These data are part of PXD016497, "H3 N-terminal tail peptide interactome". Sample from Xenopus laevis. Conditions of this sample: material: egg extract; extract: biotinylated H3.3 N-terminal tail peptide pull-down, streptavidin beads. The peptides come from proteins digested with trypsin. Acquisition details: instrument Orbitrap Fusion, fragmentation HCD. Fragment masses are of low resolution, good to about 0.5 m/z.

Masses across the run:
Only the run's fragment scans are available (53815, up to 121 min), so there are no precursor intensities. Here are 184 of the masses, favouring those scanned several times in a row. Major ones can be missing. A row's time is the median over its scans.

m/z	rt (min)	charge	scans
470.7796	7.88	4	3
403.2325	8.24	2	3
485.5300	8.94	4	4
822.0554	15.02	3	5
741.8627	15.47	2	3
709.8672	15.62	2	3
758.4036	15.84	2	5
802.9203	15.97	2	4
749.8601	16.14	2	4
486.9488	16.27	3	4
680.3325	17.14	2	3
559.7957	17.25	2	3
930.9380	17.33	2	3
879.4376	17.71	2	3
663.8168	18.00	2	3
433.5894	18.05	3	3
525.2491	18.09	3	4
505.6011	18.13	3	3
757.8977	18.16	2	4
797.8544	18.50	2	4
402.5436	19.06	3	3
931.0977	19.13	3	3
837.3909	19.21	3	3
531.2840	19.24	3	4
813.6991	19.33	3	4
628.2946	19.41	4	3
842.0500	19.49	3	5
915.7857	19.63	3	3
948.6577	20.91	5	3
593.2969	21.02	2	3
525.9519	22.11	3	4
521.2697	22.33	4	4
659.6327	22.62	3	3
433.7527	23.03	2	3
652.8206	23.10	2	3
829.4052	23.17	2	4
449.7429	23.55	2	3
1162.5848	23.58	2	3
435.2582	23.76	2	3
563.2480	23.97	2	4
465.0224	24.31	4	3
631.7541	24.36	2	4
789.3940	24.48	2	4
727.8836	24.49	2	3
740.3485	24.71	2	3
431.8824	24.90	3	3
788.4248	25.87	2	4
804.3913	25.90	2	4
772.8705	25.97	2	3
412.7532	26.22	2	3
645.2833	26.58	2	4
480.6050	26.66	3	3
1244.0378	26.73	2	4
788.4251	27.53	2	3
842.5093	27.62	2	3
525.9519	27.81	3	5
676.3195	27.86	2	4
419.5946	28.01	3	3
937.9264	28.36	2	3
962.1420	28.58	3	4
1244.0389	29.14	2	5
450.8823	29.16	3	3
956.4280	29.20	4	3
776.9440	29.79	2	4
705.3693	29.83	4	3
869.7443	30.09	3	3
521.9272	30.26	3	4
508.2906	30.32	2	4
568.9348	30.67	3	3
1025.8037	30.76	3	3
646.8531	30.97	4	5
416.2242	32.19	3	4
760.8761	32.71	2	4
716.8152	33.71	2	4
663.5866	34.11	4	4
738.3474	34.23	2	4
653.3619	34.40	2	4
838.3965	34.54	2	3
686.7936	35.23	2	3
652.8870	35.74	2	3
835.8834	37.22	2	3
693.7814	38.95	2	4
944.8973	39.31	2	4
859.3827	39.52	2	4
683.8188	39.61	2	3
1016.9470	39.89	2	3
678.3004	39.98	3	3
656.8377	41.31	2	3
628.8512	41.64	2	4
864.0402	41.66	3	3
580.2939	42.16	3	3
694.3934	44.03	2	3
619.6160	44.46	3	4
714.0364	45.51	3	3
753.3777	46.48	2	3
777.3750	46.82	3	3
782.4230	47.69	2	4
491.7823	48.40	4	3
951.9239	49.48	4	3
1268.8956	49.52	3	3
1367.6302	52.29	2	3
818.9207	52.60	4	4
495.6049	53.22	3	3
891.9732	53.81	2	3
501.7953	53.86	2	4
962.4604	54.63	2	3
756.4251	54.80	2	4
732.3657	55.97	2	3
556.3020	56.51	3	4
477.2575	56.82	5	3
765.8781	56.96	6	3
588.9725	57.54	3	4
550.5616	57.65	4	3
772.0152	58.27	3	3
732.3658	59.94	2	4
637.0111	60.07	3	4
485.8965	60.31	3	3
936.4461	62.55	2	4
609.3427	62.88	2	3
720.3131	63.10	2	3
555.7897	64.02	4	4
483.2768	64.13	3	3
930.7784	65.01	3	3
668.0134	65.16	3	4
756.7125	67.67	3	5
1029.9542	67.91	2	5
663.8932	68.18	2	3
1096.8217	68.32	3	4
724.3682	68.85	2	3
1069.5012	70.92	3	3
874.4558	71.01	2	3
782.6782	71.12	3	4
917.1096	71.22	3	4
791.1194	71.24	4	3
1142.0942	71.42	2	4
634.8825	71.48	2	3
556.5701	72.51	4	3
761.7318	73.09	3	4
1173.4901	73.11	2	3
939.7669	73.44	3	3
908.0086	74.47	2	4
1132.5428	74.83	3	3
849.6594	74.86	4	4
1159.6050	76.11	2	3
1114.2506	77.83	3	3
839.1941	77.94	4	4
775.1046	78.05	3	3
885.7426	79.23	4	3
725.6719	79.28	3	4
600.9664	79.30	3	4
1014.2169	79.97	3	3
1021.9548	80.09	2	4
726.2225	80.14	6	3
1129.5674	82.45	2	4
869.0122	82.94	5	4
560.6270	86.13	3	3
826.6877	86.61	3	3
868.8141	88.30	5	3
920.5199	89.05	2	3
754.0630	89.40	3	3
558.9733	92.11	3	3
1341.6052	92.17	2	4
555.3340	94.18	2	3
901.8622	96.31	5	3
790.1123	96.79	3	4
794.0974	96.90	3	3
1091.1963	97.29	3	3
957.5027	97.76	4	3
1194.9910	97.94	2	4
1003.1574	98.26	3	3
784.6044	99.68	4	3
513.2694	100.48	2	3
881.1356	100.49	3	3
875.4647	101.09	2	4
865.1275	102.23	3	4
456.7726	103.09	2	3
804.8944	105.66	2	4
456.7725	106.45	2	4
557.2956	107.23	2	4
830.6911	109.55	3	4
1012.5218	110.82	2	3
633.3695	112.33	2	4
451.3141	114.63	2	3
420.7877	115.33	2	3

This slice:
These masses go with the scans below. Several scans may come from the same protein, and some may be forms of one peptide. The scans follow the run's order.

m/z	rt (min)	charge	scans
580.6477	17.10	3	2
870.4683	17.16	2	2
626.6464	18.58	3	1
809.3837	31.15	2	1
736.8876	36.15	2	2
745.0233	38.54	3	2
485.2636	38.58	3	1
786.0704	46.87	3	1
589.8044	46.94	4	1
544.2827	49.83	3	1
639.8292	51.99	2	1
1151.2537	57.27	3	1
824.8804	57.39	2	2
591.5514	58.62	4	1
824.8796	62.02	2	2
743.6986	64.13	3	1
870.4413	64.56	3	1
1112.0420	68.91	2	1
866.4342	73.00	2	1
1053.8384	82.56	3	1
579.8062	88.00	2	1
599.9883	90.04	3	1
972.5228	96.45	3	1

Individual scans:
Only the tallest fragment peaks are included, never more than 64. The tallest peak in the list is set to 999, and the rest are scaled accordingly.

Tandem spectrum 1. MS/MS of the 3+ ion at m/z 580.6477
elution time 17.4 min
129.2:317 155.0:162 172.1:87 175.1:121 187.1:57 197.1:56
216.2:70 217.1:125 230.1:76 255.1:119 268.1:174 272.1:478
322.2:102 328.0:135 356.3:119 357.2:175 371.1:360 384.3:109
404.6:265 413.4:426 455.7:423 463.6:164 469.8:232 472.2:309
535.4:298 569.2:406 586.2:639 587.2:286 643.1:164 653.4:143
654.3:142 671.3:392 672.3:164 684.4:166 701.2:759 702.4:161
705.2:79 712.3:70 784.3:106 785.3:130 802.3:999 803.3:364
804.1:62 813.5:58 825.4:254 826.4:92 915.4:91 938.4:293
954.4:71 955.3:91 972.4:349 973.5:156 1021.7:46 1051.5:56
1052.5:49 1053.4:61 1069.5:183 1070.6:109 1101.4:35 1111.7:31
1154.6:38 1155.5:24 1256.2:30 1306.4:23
Annotation: y1+ (175.1) | y2+ (272.1) | y3+ (371.1) | y4+ (472.2) | y5+ (586.2) | y6+ (701.2) | y7+ (802.3) | y8+ (915.4) | y9+ (972.4) | y10+ (1069.5) | y10++ (535.4) | b6+ (671.3) | b8+ (825.4) | b8++ (413.4) | b9+ (938.4) | b9++ (469.8) | b11+ (1154.6) | y2-NH3+ (255.1) | y7-H2O+ (784.3) | y7-NH3+ (785.3) | y9-H2O+ (954.4) | y10-H2O+ (1051.5) | b8-NH3++ or b8-H2O++ (404.6) | y5+ iso1 (587.2) | b6+ iso1 (672.3) | y6+ iso1 (702.4) | y7+ iso1 (803.3) | b8+ iso1 (826.4) | y9+ iso1 (973.5) | y10+ iso1 (1070.6) | b11+ iso1 (1155.5)
Candidate: KGEKDIPGLTDNTVPR (prob. 99%)
Protein: Small ribosomal subunit protein eS6 (rps6, P39017)

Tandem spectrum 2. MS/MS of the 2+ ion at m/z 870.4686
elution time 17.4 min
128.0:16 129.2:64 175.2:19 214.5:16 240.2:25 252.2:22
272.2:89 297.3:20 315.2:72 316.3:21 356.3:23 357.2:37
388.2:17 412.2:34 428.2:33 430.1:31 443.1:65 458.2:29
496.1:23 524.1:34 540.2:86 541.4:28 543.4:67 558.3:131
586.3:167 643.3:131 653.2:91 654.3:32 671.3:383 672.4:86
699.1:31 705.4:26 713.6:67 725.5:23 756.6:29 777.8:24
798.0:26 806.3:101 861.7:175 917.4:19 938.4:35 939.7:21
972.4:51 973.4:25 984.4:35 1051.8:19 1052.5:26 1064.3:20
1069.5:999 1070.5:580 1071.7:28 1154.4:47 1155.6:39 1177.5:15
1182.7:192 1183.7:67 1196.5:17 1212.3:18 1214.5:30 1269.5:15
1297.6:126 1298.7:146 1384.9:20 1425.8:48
The same neutral mass as scan 1, at another charge and at about the same time. The peaks in common include that scan's b6+, b9+, b11+, y1+, y2+, y5+, y9+ and y10+.
Annotation: y1+ (175.2) | y2+ (272.2) | y5+ (586.3) | y8++ (458.2) | y9+ (972.4) | y10+ (1069.5) | y11+ (1182.7) | y12+ (1297.6) | y13+ (1425.8) | y13++ (713.6) | y14++ (777.8) | y15++ (806.3) | b3+ (315.2) | b4+ (443.1) | b5+ (558.3) | b6+ (671.3) | b9+ (938.4) | b11+ (1154.4) | y10-NH3+ (1052.5) | b5-H2O+ (540.2) | b6-H2O+ (653.2) | a6+ (643.3) | precursor-H2O++ (861.7) | b5-H2O+ iso1 (541.4) | b6+ iso1 (672.4) | y9+ iso1 (973.4) | y10+ iso1 (1070.5) | b11+ iso1 (1155.6) | y11+ iso1 (1183.7)
Candidate: KGEKDIPGLTDNTVPR (prob. 99%)
Protein: Small ribosomal subunit protein eS6 (rps6, P39017)

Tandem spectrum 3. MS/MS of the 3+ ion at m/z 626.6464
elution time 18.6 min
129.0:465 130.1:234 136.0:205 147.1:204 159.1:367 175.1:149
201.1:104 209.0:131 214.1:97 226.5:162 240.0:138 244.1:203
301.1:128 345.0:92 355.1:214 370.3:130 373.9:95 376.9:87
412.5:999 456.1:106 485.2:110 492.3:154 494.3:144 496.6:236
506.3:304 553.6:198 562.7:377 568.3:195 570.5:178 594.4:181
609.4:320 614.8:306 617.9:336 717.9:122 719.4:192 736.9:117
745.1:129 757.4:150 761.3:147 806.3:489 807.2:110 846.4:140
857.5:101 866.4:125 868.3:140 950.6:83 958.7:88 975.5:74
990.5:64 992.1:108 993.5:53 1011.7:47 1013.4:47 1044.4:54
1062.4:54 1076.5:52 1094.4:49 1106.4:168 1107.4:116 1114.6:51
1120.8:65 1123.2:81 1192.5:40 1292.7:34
Annotation: y1+ (147.1) | y3+ (355.1) | y4+ (492.3) | y7+ (719.4) | y8+ (806.3) | y9++ (496.6) | y10+ (1106.4) | y10++ (553.6) | y12+ (1292.7) | y14++ (761.3) | y1-H2O+ (129.0) | y2-NH3+ (201.1) | y9-NH3+ (975.5) | y11-H2O++ (594.4) | b2-NH3+ (240.0) | b4-NH3+ (456.1) | b5-H2O+ (568.3) | b8-H2O+ (868.3) | b16-H2O++ (857.5) | b16++ or y16-H2O++ (866.4) | W immonium (159.1) | y8+ iso1 (807.2) | y10+ iso1 (1107.4)
Candidate: QQTDISVNWSGGLHHAK (prob. 99%)
Protein: Probable histone deacetylase 1-A (hdac1-a, Q91695) (or a close relative)

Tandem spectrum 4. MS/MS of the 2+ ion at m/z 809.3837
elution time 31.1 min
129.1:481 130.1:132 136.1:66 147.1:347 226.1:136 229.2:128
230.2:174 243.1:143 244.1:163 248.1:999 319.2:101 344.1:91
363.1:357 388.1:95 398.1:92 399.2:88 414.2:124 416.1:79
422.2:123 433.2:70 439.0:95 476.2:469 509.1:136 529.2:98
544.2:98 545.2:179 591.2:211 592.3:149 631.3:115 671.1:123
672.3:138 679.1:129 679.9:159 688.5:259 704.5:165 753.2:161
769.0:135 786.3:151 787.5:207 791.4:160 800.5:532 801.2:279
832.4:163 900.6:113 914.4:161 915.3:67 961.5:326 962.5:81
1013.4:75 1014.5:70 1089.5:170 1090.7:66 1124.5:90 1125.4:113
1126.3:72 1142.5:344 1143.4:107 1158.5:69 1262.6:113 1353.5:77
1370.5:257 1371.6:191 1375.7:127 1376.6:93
Annotation: y1+ (147.1) | y2+ (248.1) | y3+ (363.1) | y4+ (476.2) | y5+ (591.2) | y7+ (832.4) | y8+ (961.5) | y9+ (1089.5) | y9++ (545.2) | y11++ (631.3) | y12+ (1375.7) | y12++ (688.5) | b2+ (243.1) | b4+ (414.2) | b5+ (529.2) | b7+ (786.3) | b8+ (914.4) | b10+ (1142.5) | b12+ (1370.5) | y1-H2O+ (129.1) | b10-H2O+ (1124.5) | b10-NH3+ (1125.4) | b12-NH3+ (1353.5) | precursor-H2O++ (800.5) | b8+ iso1 (915.3) | y8+ iso1 (962.5) | y9+ iso1 (1090.7) | b10-NH3+ iso1 (1126.3) | b10+ iso1 (1143.4) | b12+ iso1 (1371.6) | y12+ iso1 (1376.6)
Candidate: (ac)-AENGDKEQLDLDTK (prob. 99%)
Protein: Lupus La protein homolog B (ssb-b, P28049)

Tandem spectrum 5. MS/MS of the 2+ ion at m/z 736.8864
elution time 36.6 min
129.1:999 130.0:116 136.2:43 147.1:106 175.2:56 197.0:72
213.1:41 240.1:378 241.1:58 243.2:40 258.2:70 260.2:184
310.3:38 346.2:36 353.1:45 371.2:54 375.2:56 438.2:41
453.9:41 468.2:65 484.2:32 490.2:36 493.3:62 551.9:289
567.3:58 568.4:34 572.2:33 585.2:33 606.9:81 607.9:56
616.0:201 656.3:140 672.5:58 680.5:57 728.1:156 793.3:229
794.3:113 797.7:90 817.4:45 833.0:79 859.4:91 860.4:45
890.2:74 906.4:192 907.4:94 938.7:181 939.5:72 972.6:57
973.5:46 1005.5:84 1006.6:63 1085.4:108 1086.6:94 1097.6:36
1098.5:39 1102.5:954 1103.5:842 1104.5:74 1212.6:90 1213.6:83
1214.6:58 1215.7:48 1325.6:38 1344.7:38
Annotation: y1+ (175.2) | y3+ (346.2) | y4+ (493.3) | y5+ (656.3) | y6+ (793.3) | y7+ (906.4) | y8+ (1005.5) | y9+ (1102.5) | y9++ (551.9) | y10++ (616.0) | b2+ (243.2) | b3+ (371.2) | b4+ (468.2) | b5+ (567.3) | b7+ (817.4) | y9-NH3+ (1085.4) | b3-H2O+ (353.1) | precursor-H2O++ (728.1) | Y immonium (136.2) | y6+ iso1 (794.3) | y7+ iso1 (907.4) | y8+ iso1 (1006.6) | y9+ iso1 (1103.5)
Candidate: (ac)-AEKPVLHYFNGR (prob. 99%)
Protein: glutathione transferase (gsta1.L, A0A8J0V488)

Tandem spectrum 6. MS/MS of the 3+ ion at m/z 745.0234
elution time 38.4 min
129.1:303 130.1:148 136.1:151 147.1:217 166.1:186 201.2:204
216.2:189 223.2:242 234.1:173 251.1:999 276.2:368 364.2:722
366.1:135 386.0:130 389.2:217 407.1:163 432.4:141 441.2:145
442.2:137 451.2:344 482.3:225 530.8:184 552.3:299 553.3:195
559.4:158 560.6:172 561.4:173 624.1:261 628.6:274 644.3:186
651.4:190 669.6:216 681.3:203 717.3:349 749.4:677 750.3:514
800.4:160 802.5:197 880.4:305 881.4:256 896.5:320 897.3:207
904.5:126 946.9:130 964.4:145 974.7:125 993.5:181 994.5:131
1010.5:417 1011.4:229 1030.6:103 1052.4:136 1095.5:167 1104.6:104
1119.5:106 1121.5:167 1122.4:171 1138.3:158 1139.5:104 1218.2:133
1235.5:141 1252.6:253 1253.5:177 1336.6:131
Annotation: y1+ (147.1) | y2+ (276.2) | y3+ (389.2) | y4+ (552.3) | y5+ (681.3) | y7+ (896.5) | y8+ (1010.5) | y10+ (1252.6) | b2+ (251.1) | b3+ (364.2) | b4+ (451.2) | b7+ (749.4) | b8+ (880.4) | b10+ (1095.5) | b12++ (669.6) | y1-H2O+ (129.1) | y9-NH3+ (1121.5) | y11-NH3+ (1336.6) | b9-NH3+ (964.4) | b9-H2O++ (482.3) | a2+ (223.2) | Y immonium (136.1) | y7+ iso1 (897.3) | y8+ iso1 (1011.4) | y10+ iso1 (1253.5)
Candidate: LHISPSNMTNQNTNEYLEK (prob. 99%)
Protein: Probable histone deacetylase 1-A (hdac1-a, Q91695) (or a close relative)

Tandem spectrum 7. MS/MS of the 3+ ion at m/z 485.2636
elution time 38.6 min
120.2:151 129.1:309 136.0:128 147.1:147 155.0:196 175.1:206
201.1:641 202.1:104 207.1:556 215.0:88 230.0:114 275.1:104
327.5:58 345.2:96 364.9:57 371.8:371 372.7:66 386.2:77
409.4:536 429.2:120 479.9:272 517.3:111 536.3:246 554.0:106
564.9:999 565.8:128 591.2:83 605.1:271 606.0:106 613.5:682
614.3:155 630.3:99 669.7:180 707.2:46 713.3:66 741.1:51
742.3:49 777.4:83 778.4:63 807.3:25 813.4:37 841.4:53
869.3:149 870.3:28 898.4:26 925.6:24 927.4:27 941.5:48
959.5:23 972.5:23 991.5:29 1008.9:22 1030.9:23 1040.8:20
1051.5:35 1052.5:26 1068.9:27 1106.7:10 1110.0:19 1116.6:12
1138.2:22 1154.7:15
Annotation: y1+ (175.1) | y3++ (215.0) | y6++ (371.8) | y7++ (429.2) | y8++ (479.9) | y9++ (536.3) | y10++ (564.9) | y11++ (613.5) | y11+++ (409.4) | y12++ (669.7) | b9+ (927.4) | y8-NH3+ (941.5) | a2+ (201.1)
Candidate: DIPGLTDNTVPRR (prob. 99%)
Protein: Small ribosomal subunit protein eS6 (rps6, P39017)

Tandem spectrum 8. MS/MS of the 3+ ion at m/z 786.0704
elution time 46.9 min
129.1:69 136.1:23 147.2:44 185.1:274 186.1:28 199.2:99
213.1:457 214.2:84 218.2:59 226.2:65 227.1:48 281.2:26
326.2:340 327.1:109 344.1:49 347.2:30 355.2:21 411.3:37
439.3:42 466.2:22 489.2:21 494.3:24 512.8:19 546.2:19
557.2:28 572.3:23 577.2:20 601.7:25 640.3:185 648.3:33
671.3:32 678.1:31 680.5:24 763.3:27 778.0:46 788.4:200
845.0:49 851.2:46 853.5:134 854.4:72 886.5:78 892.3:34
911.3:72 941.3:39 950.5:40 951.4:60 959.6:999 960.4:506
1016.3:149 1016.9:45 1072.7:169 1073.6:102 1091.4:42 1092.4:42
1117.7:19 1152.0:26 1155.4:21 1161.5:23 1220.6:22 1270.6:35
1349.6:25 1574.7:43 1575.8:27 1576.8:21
Annotation: y1+ (147.2) | y2+ (218.2) | y3+ (347.2) | y5+ (577.2) | y6+ (648.3) | y7+ (763.3) | y10+ (1091.4) | y11+ (1220.6) | y12+ (1349.6) | y14+ (1574.7) | y15++ (853.5) | y17++ (959.6) | y17+++ (640.3) | y18++ (1016.3) | y19++ (1072.7) | b2+ (213.1) | b3+ (326.2) | b4+ (439.3) | y1-H2O+ (129.1) | y17-H2O++ (950.5) | a2+ (185.1) | a4+ (411.3)
Candidate: VILIPDMPKEEAEKDATEEAK (prob. 99%)
Protein: Enoyl reductase (ER) domain-containing protein (XELAEV_18043844mg, A0A974BXQ3)

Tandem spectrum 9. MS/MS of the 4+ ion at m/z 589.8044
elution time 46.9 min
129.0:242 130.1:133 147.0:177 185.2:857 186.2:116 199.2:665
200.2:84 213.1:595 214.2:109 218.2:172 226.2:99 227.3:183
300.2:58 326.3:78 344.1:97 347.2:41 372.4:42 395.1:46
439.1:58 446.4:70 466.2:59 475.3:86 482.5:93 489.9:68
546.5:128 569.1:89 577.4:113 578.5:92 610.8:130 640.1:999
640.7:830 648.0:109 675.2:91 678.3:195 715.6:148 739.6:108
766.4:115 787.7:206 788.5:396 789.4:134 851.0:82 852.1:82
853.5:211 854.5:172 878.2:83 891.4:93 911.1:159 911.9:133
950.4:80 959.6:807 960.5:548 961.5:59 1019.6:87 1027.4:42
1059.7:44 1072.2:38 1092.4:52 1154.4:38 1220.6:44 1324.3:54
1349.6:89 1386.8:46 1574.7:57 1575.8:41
The same neutral mass as scan 8, in a different charge state and at about the same time. Shared peaks include scan 8's y3+, y5+, y11+, y12+, y14+, y15++, y17++ and y17+++.
Annotation: y1+ (147.0) | y2+ (218.2) | y3+ (347.2) | y5+ (577.4) | y8+ (891.4) | y8++ (446.4) | y10++ (546.5) | y11+ (1220.6) | y11++ (610.8) | y12+ (1349.6) | y12++ (675.2) | y13++ (739.6) | y14+ (1574.7) | y14++ (787.7) | y15++ (853.5) | y16++ (911.1) | y17++ (959.6) | y17+++ (640.1) | y19+++ (715.6) | b2+ (213.1) | b3+ (326.3) | b4+ (439.1) | y1-H2O+ (129.0) | y17-H2O++ (950.4) | a2+ (185.2)
Candidate: VILIPDMPKEEAEKDATEEAK (prob. 99%)
Protein: Enoyl reductase (ER) domain-containing protein (XELAEV_18043844mg, A0A974BXQ3)

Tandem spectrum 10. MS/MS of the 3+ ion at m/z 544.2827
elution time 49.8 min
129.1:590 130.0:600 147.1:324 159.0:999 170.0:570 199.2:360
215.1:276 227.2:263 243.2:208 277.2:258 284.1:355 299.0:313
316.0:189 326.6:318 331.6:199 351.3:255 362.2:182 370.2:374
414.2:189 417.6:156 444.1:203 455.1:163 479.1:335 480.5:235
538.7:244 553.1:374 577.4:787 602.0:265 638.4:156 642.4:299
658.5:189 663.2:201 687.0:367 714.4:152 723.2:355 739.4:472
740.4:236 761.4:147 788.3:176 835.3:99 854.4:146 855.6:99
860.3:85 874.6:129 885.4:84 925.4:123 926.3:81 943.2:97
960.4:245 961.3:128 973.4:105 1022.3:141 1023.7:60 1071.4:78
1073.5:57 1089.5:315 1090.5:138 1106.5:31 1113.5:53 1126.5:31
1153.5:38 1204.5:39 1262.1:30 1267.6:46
Annotation: y1+ (147.1) | y7+ (788.3) | y9+ (960.4) | y10+ (1089.5) | y11++ (602.0) | y12++ (658.5) | y13++ (723.2) | b2+ (316.0) | y1-H2O+ (129.1) | y2-NH3+ (243.2) | y10-H2O+ (1071.4) | b10-H2O+ (1153.5) | b10-H2O++ (577.4) | W immonium (159.0) | y9+ iso1 (961.3) | y10+ iso1 (1090.5)
Candidate: WELIEGDAEKEALK (prob. 99%)
Protein: Lupus La protein homolog B (ssb-b, P28049)

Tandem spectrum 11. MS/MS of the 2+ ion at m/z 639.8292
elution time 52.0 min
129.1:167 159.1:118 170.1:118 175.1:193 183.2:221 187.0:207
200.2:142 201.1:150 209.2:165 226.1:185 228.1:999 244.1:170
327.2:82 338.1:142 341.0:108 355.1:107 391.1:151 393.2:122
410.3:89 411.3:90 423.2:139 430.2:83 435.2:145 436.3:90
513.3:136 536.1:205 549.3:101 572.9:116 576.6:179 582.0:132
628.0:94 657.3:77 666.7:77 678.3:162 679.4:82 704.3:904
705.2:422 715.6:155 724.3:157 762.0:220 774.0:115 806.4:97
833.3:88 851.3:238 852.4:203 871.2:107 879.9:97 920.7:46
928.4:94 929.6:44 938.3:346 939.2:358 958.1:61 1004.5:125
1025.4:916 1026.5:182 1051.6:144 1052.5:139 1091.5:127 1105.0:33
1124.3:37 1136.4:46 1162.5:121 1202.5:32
Annotation: y4+ (435.2) | y5+ (536.1) | y7+ (704.3) | y8+ (851.3) | y9+ (938.3) | y10+ (1051.6) | b2+ (228.1) | b3+ (341.0) | b10+ (1004.5) | y1-H2O+ (129.1) | y8-H2O+ (833.3) | a2+ (200.2) | y7+ iso1 (705.2)
Candidate: LNISFPATGCQK (prob. 98%)
Protein: Small ribosomal subunit protein eS6 (rps6, P39017)

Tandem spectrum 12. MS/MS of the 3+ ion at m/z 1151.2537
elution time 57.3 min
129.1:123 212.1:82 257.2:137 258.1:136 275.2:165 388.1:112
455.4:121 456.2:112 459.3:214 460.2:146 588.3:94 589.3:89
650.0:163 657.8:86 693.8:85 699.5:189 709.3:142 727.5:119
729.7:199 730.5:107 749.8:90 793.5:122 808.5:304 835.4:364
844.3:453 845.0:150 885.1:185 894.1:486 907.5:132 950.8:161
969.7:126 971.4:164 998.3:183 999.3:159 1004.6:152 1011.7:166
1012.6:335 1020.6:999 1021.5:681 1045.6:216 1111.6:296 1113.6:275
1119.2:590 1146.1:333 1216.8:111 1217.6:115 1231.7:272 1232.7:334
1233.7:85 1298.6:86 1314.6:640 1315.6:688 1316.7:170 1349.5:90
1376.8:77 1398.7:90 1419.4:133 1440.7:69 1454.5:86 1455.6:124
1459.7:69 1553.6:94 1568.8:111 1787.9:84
Annotation: y2+ (275.2) | y4+ (459.3) | y5+ (588.3) | y9+ (1045.6) | y11+ (1217.6) | y12+ (1314.6) | y12++ (657.8) | y18++ (969.7) | y19++ (998.3) | y23++ (1216.8) | b2+ (257.2) | b4+ (455.4) | b7+ (793.5) | b9+ (1020.6) | b11+ (1231.7) | b13++ (729.7) | b15++ (808.5) | b16++ (844.3) | b18++ (950.8) | y13-H3PO4++ (699.5) | y15-H3PO4+ (1568.8) | b13-NH3+ (1440.7) | y1-H2O+ or b2++ (129.1) | b16-NH3++ or b16-H2O++ (835.4) | b9+ iso1 (1021.5)
Candidate: KKPTPIQLNPNPEGTAVNGT(ph)PTAETNLEALQK (prob. 95%)
Protein: Dual specificity mitogen-activated protein kinase kinase 1 (map2k1, Q05116)

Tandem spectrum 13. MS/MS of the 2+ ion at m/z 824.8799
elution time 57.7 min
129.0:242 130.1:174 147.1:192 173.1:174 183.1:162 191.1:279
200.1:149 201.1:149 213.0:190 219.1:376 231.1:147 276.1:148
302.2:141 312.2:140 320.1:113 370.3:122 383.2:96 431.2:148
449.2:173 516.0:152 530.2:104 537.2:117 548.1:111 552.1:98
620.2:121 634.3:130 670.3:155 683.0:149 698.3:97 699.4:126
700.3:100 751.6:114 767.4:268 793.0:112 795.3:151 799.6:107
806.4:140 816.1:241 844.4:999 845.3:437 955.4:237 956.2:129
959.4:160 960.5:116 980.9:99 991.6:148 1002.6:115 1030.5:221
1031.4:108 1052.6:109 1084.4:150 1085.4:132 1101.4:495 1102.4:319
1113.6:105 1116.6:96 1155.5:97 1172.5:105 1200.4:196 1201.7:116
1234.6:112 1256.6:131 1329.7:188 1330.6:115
Annotation: y1+ (147.1) | y5+ (634.3) | y7+ (844.4) | y8+ (959.4) | y9+ (1030.5) | y9++ (516.0) | y10+ (1101.4) | y12+ (1329.7) | y14++ (751.6) | b2+ (219.1) | b3+ (320.1) | b4+ (449.2) | y1-H2O+ (129.0) | y10-NH3+ (1084.4) | b3-H2O+ (302.2) | b4-H2O+ (431.2) | b5-H2O+ (530.2) | a2+ (191.1) | precursor-H2O++ (816.1) | y7+ iso1 (845.3) | y8+ iso1 (960.5) | y9+ iso1 (1031.4) | y10+ iso1 (1102.4) | y12+ iso1 (1330.6)
Candidate: M(ox)ATEVAADPLGDEWK (prob. 99%)
Protein: Small ribosomal subunit protein eS6 (rps6, P39017)

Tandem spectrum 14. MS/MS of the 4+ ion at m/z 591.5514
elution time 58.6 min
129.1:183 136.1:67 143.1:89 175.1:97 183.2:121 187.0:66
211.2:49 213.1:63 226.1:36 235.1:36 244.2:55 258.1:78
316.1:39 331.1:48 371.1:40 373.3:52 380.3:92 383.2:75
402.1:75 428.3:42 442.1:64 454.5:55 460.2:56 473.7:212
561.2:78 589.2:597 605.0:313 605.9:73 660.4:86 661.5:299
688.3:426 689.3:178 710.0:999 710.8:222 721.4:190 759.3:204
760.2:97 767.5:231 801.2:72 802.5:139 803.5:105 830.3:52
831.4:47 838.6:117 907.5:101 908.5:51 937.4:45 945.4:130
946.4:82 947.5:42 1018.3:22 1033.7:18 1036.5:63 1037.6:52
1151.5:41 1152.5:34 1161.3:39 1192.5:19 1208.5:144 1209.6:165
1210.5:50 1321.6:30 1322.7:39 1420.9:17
Annotation: y1+ (175.1) | y3+ (373.3) | y3++ (187.0) | y6+ (721.4) | y7+ (907.5) | y8+ (1036.5) | y9+ (1151.5) | y10+ (1208.5) | y10++ (605.0) | y11+ (1321.6) | y11++ (661.5) | y12++ (710.0) | y13++ (767.5) | y15++ (838.6) | b4+ (460.2) | b5+ (589.2) | b6+ (688.3) | b7+ (759.3) | b7++ (380.3) | b8+ (830.3) | b9+ (945.4) | b4-H2O+ (442.1) | a1+ (129.1) | a3+ (331.1) | a6+ (660.4) | y12+++ or b9++ (473.7) | Y immonium (136.1) | b6+ iso1 (689.3) | b7+ iso1 (760.2) | y7+ iso1 (908.5) | b9+ iso1 (946.4) | y8+ iso1 (1037.6) | y9+ iso1 (1152.5)
Candidate: RMATEVAADPLGDEWKGYVVR (prob. 99%)
Protein: Small ribosomal subunit protein eS6 (rps6, P39017)

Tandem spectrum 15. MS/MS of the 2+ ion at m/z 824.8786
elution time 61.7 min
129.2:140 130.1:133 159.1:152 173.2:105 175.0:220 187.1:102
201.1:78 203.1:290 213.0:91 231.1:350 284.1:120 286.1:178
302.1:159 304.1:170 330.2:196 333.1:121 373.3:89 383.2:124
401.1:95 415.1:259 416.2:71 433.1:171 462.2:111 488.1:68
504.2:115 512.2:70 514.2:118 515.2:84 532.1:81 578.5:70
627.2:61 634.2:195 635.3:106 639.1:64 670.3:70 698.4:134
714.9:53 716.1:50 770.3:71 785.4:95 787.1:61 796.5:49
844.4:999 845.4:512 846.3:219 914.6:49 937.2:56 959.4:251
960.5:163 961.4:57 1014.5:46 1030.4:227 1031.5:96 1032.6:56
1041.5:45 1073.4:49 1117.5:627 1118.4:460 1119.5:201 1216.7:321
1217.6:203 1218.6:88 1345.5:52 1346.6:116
Annotation: y2+ (333.1) | y3+ (462.2) | y5+ (634.2) | y7+ (844.4) | y8+ (959.4) | y9+ (1030.4) | y10+ (1117.5) | y11+ (1216.7) | y12+ (1345.5) | b2+ (203.1) | b3+ (304.1) | b4+ (433.1) | b5+ (532.1) | y13-H2O++ (714.9) | b3-H2O+ (286.1) | b4-H2O+ (415.1) | b5-H2O+ (514.2) | b8-H2O+ (787.1) | a2+ (175.0) | a5+ (504.2) | W immonium (159.1) | b4-H2O+ iso1 (416.2) | y5+ iso1 (635.3) | y7+ iso1 (845.4) | y8+ iso1 (960.5) | y9+ iso1 (1031.5) | y10+ iso1 (1118.4) | y11+ iso1 (1217.6)
Candidate: MATEVSADPLGDEWK (prob. 99%)
Protein: a variant or close relative of Small ribosomal subunit protein eS6 (rps6, P39017)

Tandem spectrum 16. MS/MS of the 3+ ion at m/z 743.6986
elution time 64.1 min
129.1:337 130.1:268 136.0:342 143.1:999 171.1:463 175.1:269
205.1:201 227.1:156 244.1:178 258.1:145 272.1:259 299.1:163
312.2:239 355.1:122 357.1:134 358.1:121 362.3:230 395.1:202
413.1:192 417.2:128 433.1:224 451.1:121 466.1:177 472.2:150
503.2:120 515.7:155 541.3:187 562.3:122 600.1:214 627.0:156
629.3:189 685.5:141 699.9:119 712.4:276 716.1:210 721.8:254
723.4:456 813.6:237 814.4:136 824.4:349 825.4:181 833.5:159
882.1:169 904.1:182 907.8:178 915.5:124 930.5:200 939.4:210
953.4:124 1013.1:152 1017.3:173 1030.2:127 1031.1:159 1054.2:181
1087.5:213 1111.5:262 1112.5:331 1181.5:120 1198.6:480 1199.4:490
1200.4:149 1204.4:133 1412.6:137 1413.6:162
Annotation: y1+ (175.1) | y2+ (312.2) | y6+ (723.4) | y6++ (362.3) | y7+ (824.4) | y8+ (939.4) | y10+ (1111.5) | y11+ (1198.6) | y11++ (600.1) | y13+ (1412.6) | y19++ (1030.2) | b2+ (171.1) | b3+ (272.1) | y11-NH3+ (1181.5) | b4-H2O+ (357.1) | a2+ (143.1) | a3+ (244.1) | y7+ iso1 (825.4)
Candidate: AVTCIDLTTLSGDDTPSNIHR (prob. 99%)
Protein: Deoxyribose-phosphate aldolase (dera.S, Q5M957)

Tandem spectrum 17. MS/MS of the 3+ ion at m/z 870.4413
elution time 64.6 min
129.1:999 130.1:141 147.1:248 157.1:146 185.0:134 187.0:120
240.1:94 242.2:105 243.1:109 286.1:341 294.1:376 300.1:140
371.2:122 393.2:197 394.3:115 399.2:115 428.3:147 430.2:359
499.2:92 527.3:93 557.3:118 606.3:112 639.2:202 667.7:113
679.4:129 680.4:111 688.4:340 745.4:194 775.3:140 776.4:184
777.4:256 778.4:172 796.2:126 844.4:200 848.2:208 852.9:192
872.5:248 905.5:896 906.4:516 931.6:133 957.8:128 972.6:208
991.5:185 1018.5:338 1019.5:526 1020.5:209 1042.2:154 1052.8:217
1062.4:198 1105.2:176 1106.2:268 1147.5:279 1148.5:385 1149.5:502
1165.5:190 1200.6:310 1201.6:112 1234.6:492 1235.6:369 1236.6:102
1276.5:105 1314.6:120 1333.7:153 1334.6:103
Annotation: y1+ (147.1) | y2+ (294.1) | y3+ (393.2) | y6+ (606.3) | y8+ (777.4) | y10+ (905.5) | y11+ (1018.5) | y12+ (1147.5) | y13+ (1234.6) | y14+ (1333.7) | y14++ (667.7) | y20++ (1042.2) | y21++ (1106.2) | b2+ (157.1) | b3+ (286.1) | b4+ (399.2) | b5+ (527.3) | b9+ (1019.5) | b10+ (1148.5) | b11+ (1276.5) | b12++ (688.4) | b15++ (852.9) | b12-H2O++ (679.4) | b23-H2O++ (1149.5) | a4+ (371.2) | a2+ or y1-H2O+ (129.1) | y16++ or b14++ (796.2) | b16-H2O++ or b8+ (872.5) | y10+ iso1 (906.4) | b9+ iso1 (1020.5) | y13+ iso1 (1235.6) | y14+ iso1 (1334.6)
Candidate: VGELKDDDFEKVSELGAGNGGVVFK (prob. 99%)
Protein: Dual specificity mitogen-activated protein kinase kinase 1 (map2k1, Q05116)

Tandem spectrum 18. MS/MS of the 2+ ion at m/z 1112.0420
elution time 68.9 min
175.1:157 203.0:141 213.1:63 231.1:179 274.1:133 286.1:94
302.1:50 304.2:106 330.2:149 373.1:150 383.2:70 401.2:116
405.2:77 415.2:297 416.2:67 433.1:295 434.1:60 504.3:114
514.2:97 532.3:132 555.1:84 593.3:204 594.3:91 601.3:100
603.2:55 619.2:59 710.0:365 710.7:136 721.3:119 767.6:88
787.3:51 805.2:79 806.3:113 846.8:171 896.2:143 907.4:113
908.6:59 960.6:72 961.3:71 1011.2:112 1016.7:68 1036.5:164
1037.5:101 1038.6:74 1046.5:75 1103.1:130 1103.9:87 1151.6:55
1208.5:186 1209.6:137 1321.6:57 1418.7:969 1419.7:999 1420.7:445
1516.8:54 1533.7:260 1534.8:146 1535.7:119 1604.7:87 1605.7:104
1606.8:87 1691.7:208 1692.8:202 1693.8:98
Compared with scan 15, the neutral mass is about 574.33 Da heavier. Recurring here: scan 15's b2+, b3+, b4+ and b5+. Moved by the same mass: scan 15's y2+ to 907.4 (y7+ here), y3+ to 1036.5 (y8+ here), y5+ to 1208.5 (y10+ here), y7+ to 1418.7 (y12+ here), y8+ to 1533.7 (y13+ here).
Annotation: y2+ (274.1) | y3+ (373.1) | y5+ (593.3) | y6+ (721.3) | y7+ (907.4) | y8+ (1036.5) | y9+ (1151.6) | y10+ (1208.5) | y11+ (1321.6) | y12+ (1418.7) | y12++ (710.0) | y13+ (1533.7) | y13++ (767.6) | y14+ (1604.7) | y15+ (1691.7) | y16++ (896.2) | y17++ (960.6) | y18++ (1011.2) | y19++ (1046.5) | b2+ (203.0) | b3+ (304.2) | b4+ (433.1) | b5+ (532.3) | b6+ (619.2) | b8+ (805.2) | b3-H2O+ (286.1) | b4-H2O+ (415.2) | b5-H2O+ (514.2) | b6-H2O+ (601.3) | b8-H2O+ (787.3) | a4+ (405.2) | a5+ (504.3) | y1+ or a2+ (175.1) | precursor-H2O++ (1103.1) | b4-H2O+ iso1 (416.2) | b4+ iso1 (434.1) | y5+ iso1 (594.3) | y7+ iso1 (908.6) | y8+ iso1 (1037.5) | y10+ iso1 (1209.6) | y12+ iso1 (1419.7) | y13+ iso1 (1534.8) | y14+ iso1 (1605.7) | y15+ iso1 (1692.8)
Candidate: MATEVSADPLGDEWKGYVVR (prob. 99%)
Protein: a variant or close relative of Small ribosomal subunit protein eS6 (rps6, P39017)

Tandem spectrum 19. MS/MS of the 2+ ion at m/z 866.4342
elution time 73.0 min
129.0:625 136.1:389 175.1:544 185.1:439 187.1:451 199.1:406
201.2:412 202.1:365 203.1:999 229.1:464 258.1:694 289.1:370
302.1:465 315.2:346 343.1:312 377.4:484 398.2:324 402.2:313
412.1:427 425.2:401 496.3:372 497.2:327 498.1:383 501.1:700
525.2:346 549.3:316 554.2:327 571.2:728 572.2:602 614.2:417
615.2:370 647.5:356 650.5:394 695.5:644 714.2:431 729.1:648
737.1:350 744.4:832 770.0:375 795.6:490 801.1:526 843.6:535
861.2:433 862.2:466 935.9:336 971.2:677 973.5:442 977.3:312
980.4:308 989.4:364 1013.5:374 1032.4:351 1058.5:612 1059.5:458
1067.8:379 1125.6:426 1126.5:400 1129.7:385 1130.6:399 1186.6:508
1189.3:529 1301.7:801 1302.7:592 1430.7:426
Annotation: y2+ (289.1) | y3+ (402.2) | y4+ (501.1) | y5+ (614.2) | y6+ (729.1) | y9+ (1058.5) | y10+ (1129.7) | y11+ (1186.6) | y12+ (1301.7) | y13+ (1430.7) | y15++ (801.1) | b2+ (203.1) | b3+ (302.1) | b2-H2O+ (185.1) | y1+ or a2+ (175.1) | y9+ iso1 (1059.5) | y12+ iso1 (1302.7)
Candidate: MAVEDGASEIDIVINR (prob. 99%)
Protein: Deoxyribose-phosphate aldolase (dera.S, Q5M957)

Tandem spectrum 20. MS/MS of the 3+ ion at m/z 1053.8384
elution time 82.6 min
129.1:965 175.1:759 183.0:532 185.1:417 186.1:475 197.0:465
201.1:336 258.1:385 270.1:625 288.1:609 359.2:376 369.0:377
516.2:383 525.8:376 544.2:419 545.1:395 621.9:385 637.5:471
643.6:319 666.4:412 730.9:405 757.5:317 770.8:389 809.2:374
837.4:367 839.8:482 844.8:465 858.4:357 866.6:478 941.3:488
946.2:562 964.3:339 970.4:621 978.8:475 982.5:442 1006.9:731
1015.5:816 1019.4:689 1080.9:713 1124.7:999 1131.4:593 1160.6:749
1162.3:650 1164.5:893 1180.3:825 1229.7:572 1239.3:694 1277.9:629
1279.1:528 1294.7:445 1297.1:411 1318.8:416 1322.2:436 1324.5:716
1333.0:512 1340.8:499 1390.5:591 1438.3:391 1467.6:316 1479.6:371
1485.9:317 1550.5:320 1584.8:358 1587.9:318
Annotation: none
Candidate: not identified

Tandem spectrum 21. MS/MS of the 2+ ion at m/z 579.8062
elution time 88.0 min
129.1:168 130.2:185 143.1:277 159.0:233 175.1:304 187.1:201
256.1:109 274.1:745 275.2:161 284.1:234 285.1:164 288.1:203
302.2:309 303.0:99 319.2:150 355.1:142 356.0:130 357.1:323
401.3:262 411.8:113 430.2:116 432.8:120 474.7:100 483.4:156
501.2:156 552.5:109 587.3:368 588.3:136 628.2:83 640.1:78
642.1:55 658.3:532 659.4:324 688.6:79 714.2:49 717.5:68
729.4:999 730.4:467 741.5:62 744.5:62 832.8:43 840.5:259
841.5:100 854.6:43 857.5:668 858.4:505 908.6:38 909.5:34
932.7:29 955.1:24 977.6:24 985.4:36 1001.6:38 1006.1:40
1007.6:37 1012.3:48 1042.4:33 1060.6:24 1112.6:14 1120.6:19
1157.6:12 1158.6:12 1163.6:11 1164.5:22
Annotation: y1+ (175.1) | y2+ (288.1) | y3+ (401.3) | y4+ (587.3) | y5+ (658.3) | y6+ (729.4) | y7+ (857.5) | b2+ (302.2) | b3+ (430.2) | b4+ (501.2) | y7-NH3+ (840.5) | b2-H2O+ (284.1) | a2+ (274.1) | W immonium (159.0) | y4+ iso1 (588.3) | y6+ iso1 (730.4) | y7-NH3+ iso1 (841.5)
Candidate: DWQAAWLLR (prob. 99%)
Protein: Deoxyribose-phosphate aldolase (dera.S, Q5M957)

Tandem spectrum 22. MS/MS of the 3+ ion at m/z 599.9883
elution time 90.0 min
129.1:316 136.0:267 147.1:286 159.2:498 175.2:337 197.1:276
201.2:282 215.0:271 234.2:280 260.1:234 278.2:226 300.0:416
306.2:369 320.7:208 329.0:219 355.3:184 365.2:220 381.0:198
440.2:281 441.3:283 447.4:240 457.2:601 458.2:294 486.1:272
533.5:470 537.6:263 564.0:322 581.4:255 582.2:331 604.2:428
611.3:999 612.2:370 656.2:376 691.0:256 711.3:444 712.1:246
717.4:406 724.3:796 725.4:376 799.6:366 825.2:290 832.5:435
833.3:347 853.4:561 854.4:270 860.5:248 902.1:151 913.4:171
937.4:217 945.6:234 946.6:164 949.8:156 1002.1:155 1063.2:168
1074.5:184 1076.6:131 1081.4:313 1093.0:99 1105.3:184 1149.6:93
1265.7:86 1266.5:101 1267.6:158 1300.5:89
Annotation: y1+ (147.1) | y2+ (234.2) | y4+ (533.5) | y5+ (604.2) | y6+ (717.4) | y7+ (832.5) | y8+ (945.6) | y9+ (1074.5) | y9++ (537.6) | b4+ (457.2) | b6+ (611.3) | b6++ (306.2) | b7+ (724.3) | b8+ (853.4) | b10+ (1081.4) | b12+ (1265.7) | y1-H2O+ (129.1) | b4-NH3+ (440.2) | W immonium (159.2) | b6+ iso1 (612.2) | b7+ iso1 (725.4) | b8+ iso1 (854.4) | y8+ iso1 (946.6)
Candidate: (ac)-SGRNPGIELDLAWISK (prob. 99%)
Protein: Deoxyribose-phosphate aldolase (dera.S, Q5M957)

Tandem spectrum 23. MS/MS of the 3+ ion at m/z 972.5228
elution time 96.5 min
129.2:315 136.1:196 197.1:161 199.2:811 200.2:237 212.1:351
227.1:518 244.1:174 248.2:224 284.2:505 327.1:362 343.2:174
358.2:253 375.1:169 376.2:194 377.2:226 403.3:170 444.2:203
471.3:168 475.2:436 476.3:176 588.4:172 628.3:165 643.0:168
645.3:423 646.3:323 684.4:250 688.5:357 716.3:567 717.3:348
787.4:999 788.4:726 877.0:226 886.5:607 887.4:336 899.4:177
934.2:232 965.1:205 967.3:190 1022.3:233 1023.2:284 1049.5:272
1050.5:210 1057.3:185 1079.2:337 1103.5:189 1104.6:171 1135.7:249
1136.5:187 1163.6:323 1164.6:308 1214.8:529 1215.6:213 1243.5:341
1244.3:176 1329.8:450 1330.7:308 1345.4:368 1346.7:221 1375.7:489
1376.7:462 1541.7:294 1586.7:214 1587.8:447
Annotation: y2+ (248.2) | y3+ (376.2) | y4+ (475.2) | y5+ (588.4) | y6+ (645.3) | y7+ (716.3) | y8+ (787.4) | y9+ (886.5) | y10+ (1049.5) | y11+ (1163.6) | y13+ (1375.7) | y13++ (688.5) | y15+ (1586.7) | y18++ (965.1) | y19++ (1022.3) | y20++ (1079.2) | y21++ (1135.7) | y23++ (1214.8) | y24++ (1243.5) | y26++ (1345.4) | b2+ (227.1) | b3+ (284.2) | b13+ (1329.8) | b17++ (877.0) | b18++ (934.2) | y3-H2O+ (358.2) | a2+ (199.2) | b7-H2O+ or y6-NH3+ (628.3) | Y immonium (136.1) | y4+ iso1 (476.3) | y9+ iso1 (887.4) | y10+ iso1 (1050.5) | b13+ iso1 (1330.7) | y13+ iso1 (1376.7)
Candidate: LLGFGSALLDKVDPNPDNYVAAGIVQTK (prob. 99%)
Protein: AP-2 complex subunit alpha (ap2a1.L, A0A1L8FNQ2)

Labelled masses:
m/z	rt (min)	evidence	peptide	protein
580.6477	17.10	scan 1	KGEKDIPGLTDNTVPR	rps6
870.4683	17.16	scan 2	KGEKDIPGLTDNTVPR	rps6
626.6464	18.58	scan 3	QQTDISVNWSGGLHHAK	hdac1-a (or a close relative)
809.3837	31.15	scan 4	(ac)-AENGDKEQLDLDTK	ssb-b
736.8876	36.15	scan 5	(ac)-AEKPVLHYFNGR	gsta1.L
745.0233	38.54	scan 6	LHISPSNMTNQNTNEYLEK	hdac1-a (or a close relative)
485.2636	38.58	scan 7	DIPGLTDNTVPRR	rps6
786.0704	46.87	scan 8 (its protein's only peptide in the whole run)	VILIPDMPKEEAEKDATEEAK	Enoyl reductase (ER) domain-containing protein (A0A974BXQ3) (rests on one peptide)
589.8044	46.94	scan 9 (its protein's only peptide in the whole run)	VILIPDMPKEEAEKDATEEAK	Enoyl reductase (ER) domain-containing protein (A0A974BXQ3) (rests on one peptide)
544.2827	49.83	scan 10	WELIEGDAEKEALK	ssb-b
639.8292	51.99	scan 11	LNISFPATGCQK	rps6
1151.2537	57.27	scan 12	KKPTPIQLNPNPEGTAVNGT(ph)PTAETNLEALQK	map2k1
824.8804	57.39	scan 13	M(ox)ATEVAADPLGDEWK	rps6
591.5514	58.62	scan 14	RMATEVAADPLGDEWKGYVVR	rps6
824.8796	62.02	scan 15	MATEVSADPLGDEWK	a variant or close relative of rps6
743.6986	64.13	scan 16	AVTCIDLTTLSGDDTPSNIHR	dera.S
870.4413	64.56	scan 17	VGELKDDDFEKVSELGAGNGGVVFK	map2k1
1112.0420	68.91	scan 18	MATEVSADPLGDEWKGYVVR	a variant or close relative of rps6
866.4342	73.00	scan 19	MAVEDGASEIDIVINR	dera.S
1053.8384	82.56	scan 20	unlabelled	-
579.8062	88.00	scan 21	DWQAAWLLR	dera.S
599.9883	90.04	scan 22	(ac)-SGRNPGIELDLAWISK	dera.S
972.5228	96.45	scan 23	LLGFGSALLDKVDPNPDNYVAAGIVQTK	ap2a1.L

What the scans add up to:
- Scans 1, 2, 7, 11, 13, 14, 15 and 18: 7 peptides of Small ribosomal subunit protein eS6 (rps6, P39017) or of its close relatives.
- Scans 3 and 6: 2 peptides of Probable histone deacetylase 1-A (hdac1-a, Q91695). These scans cover residues 127-143 and 343-361 of its 480 residues. Each could also come from a close relative.
- Scans 4 and 10: 2 peptides of Lupus La protein homolog B (ssb-b, P28049). These scans cover residues 2-15 and 302-315 of its 427 residues.
- Scans 12 and 17: 2 peptides of Dual specificity mitogen-activated protein kinase kinase 1 (map2k1, Q05116). These scans cover residues 4-35 and 60-84 of its 395 residues.
- Scans 16, 19, 21 and 22: 4 peptides of Deoxyribose-phosphate aldolase (dera.S, Q5M957). These scans cover residues 2-17, 41-70 and 145-160 of its 318 residues.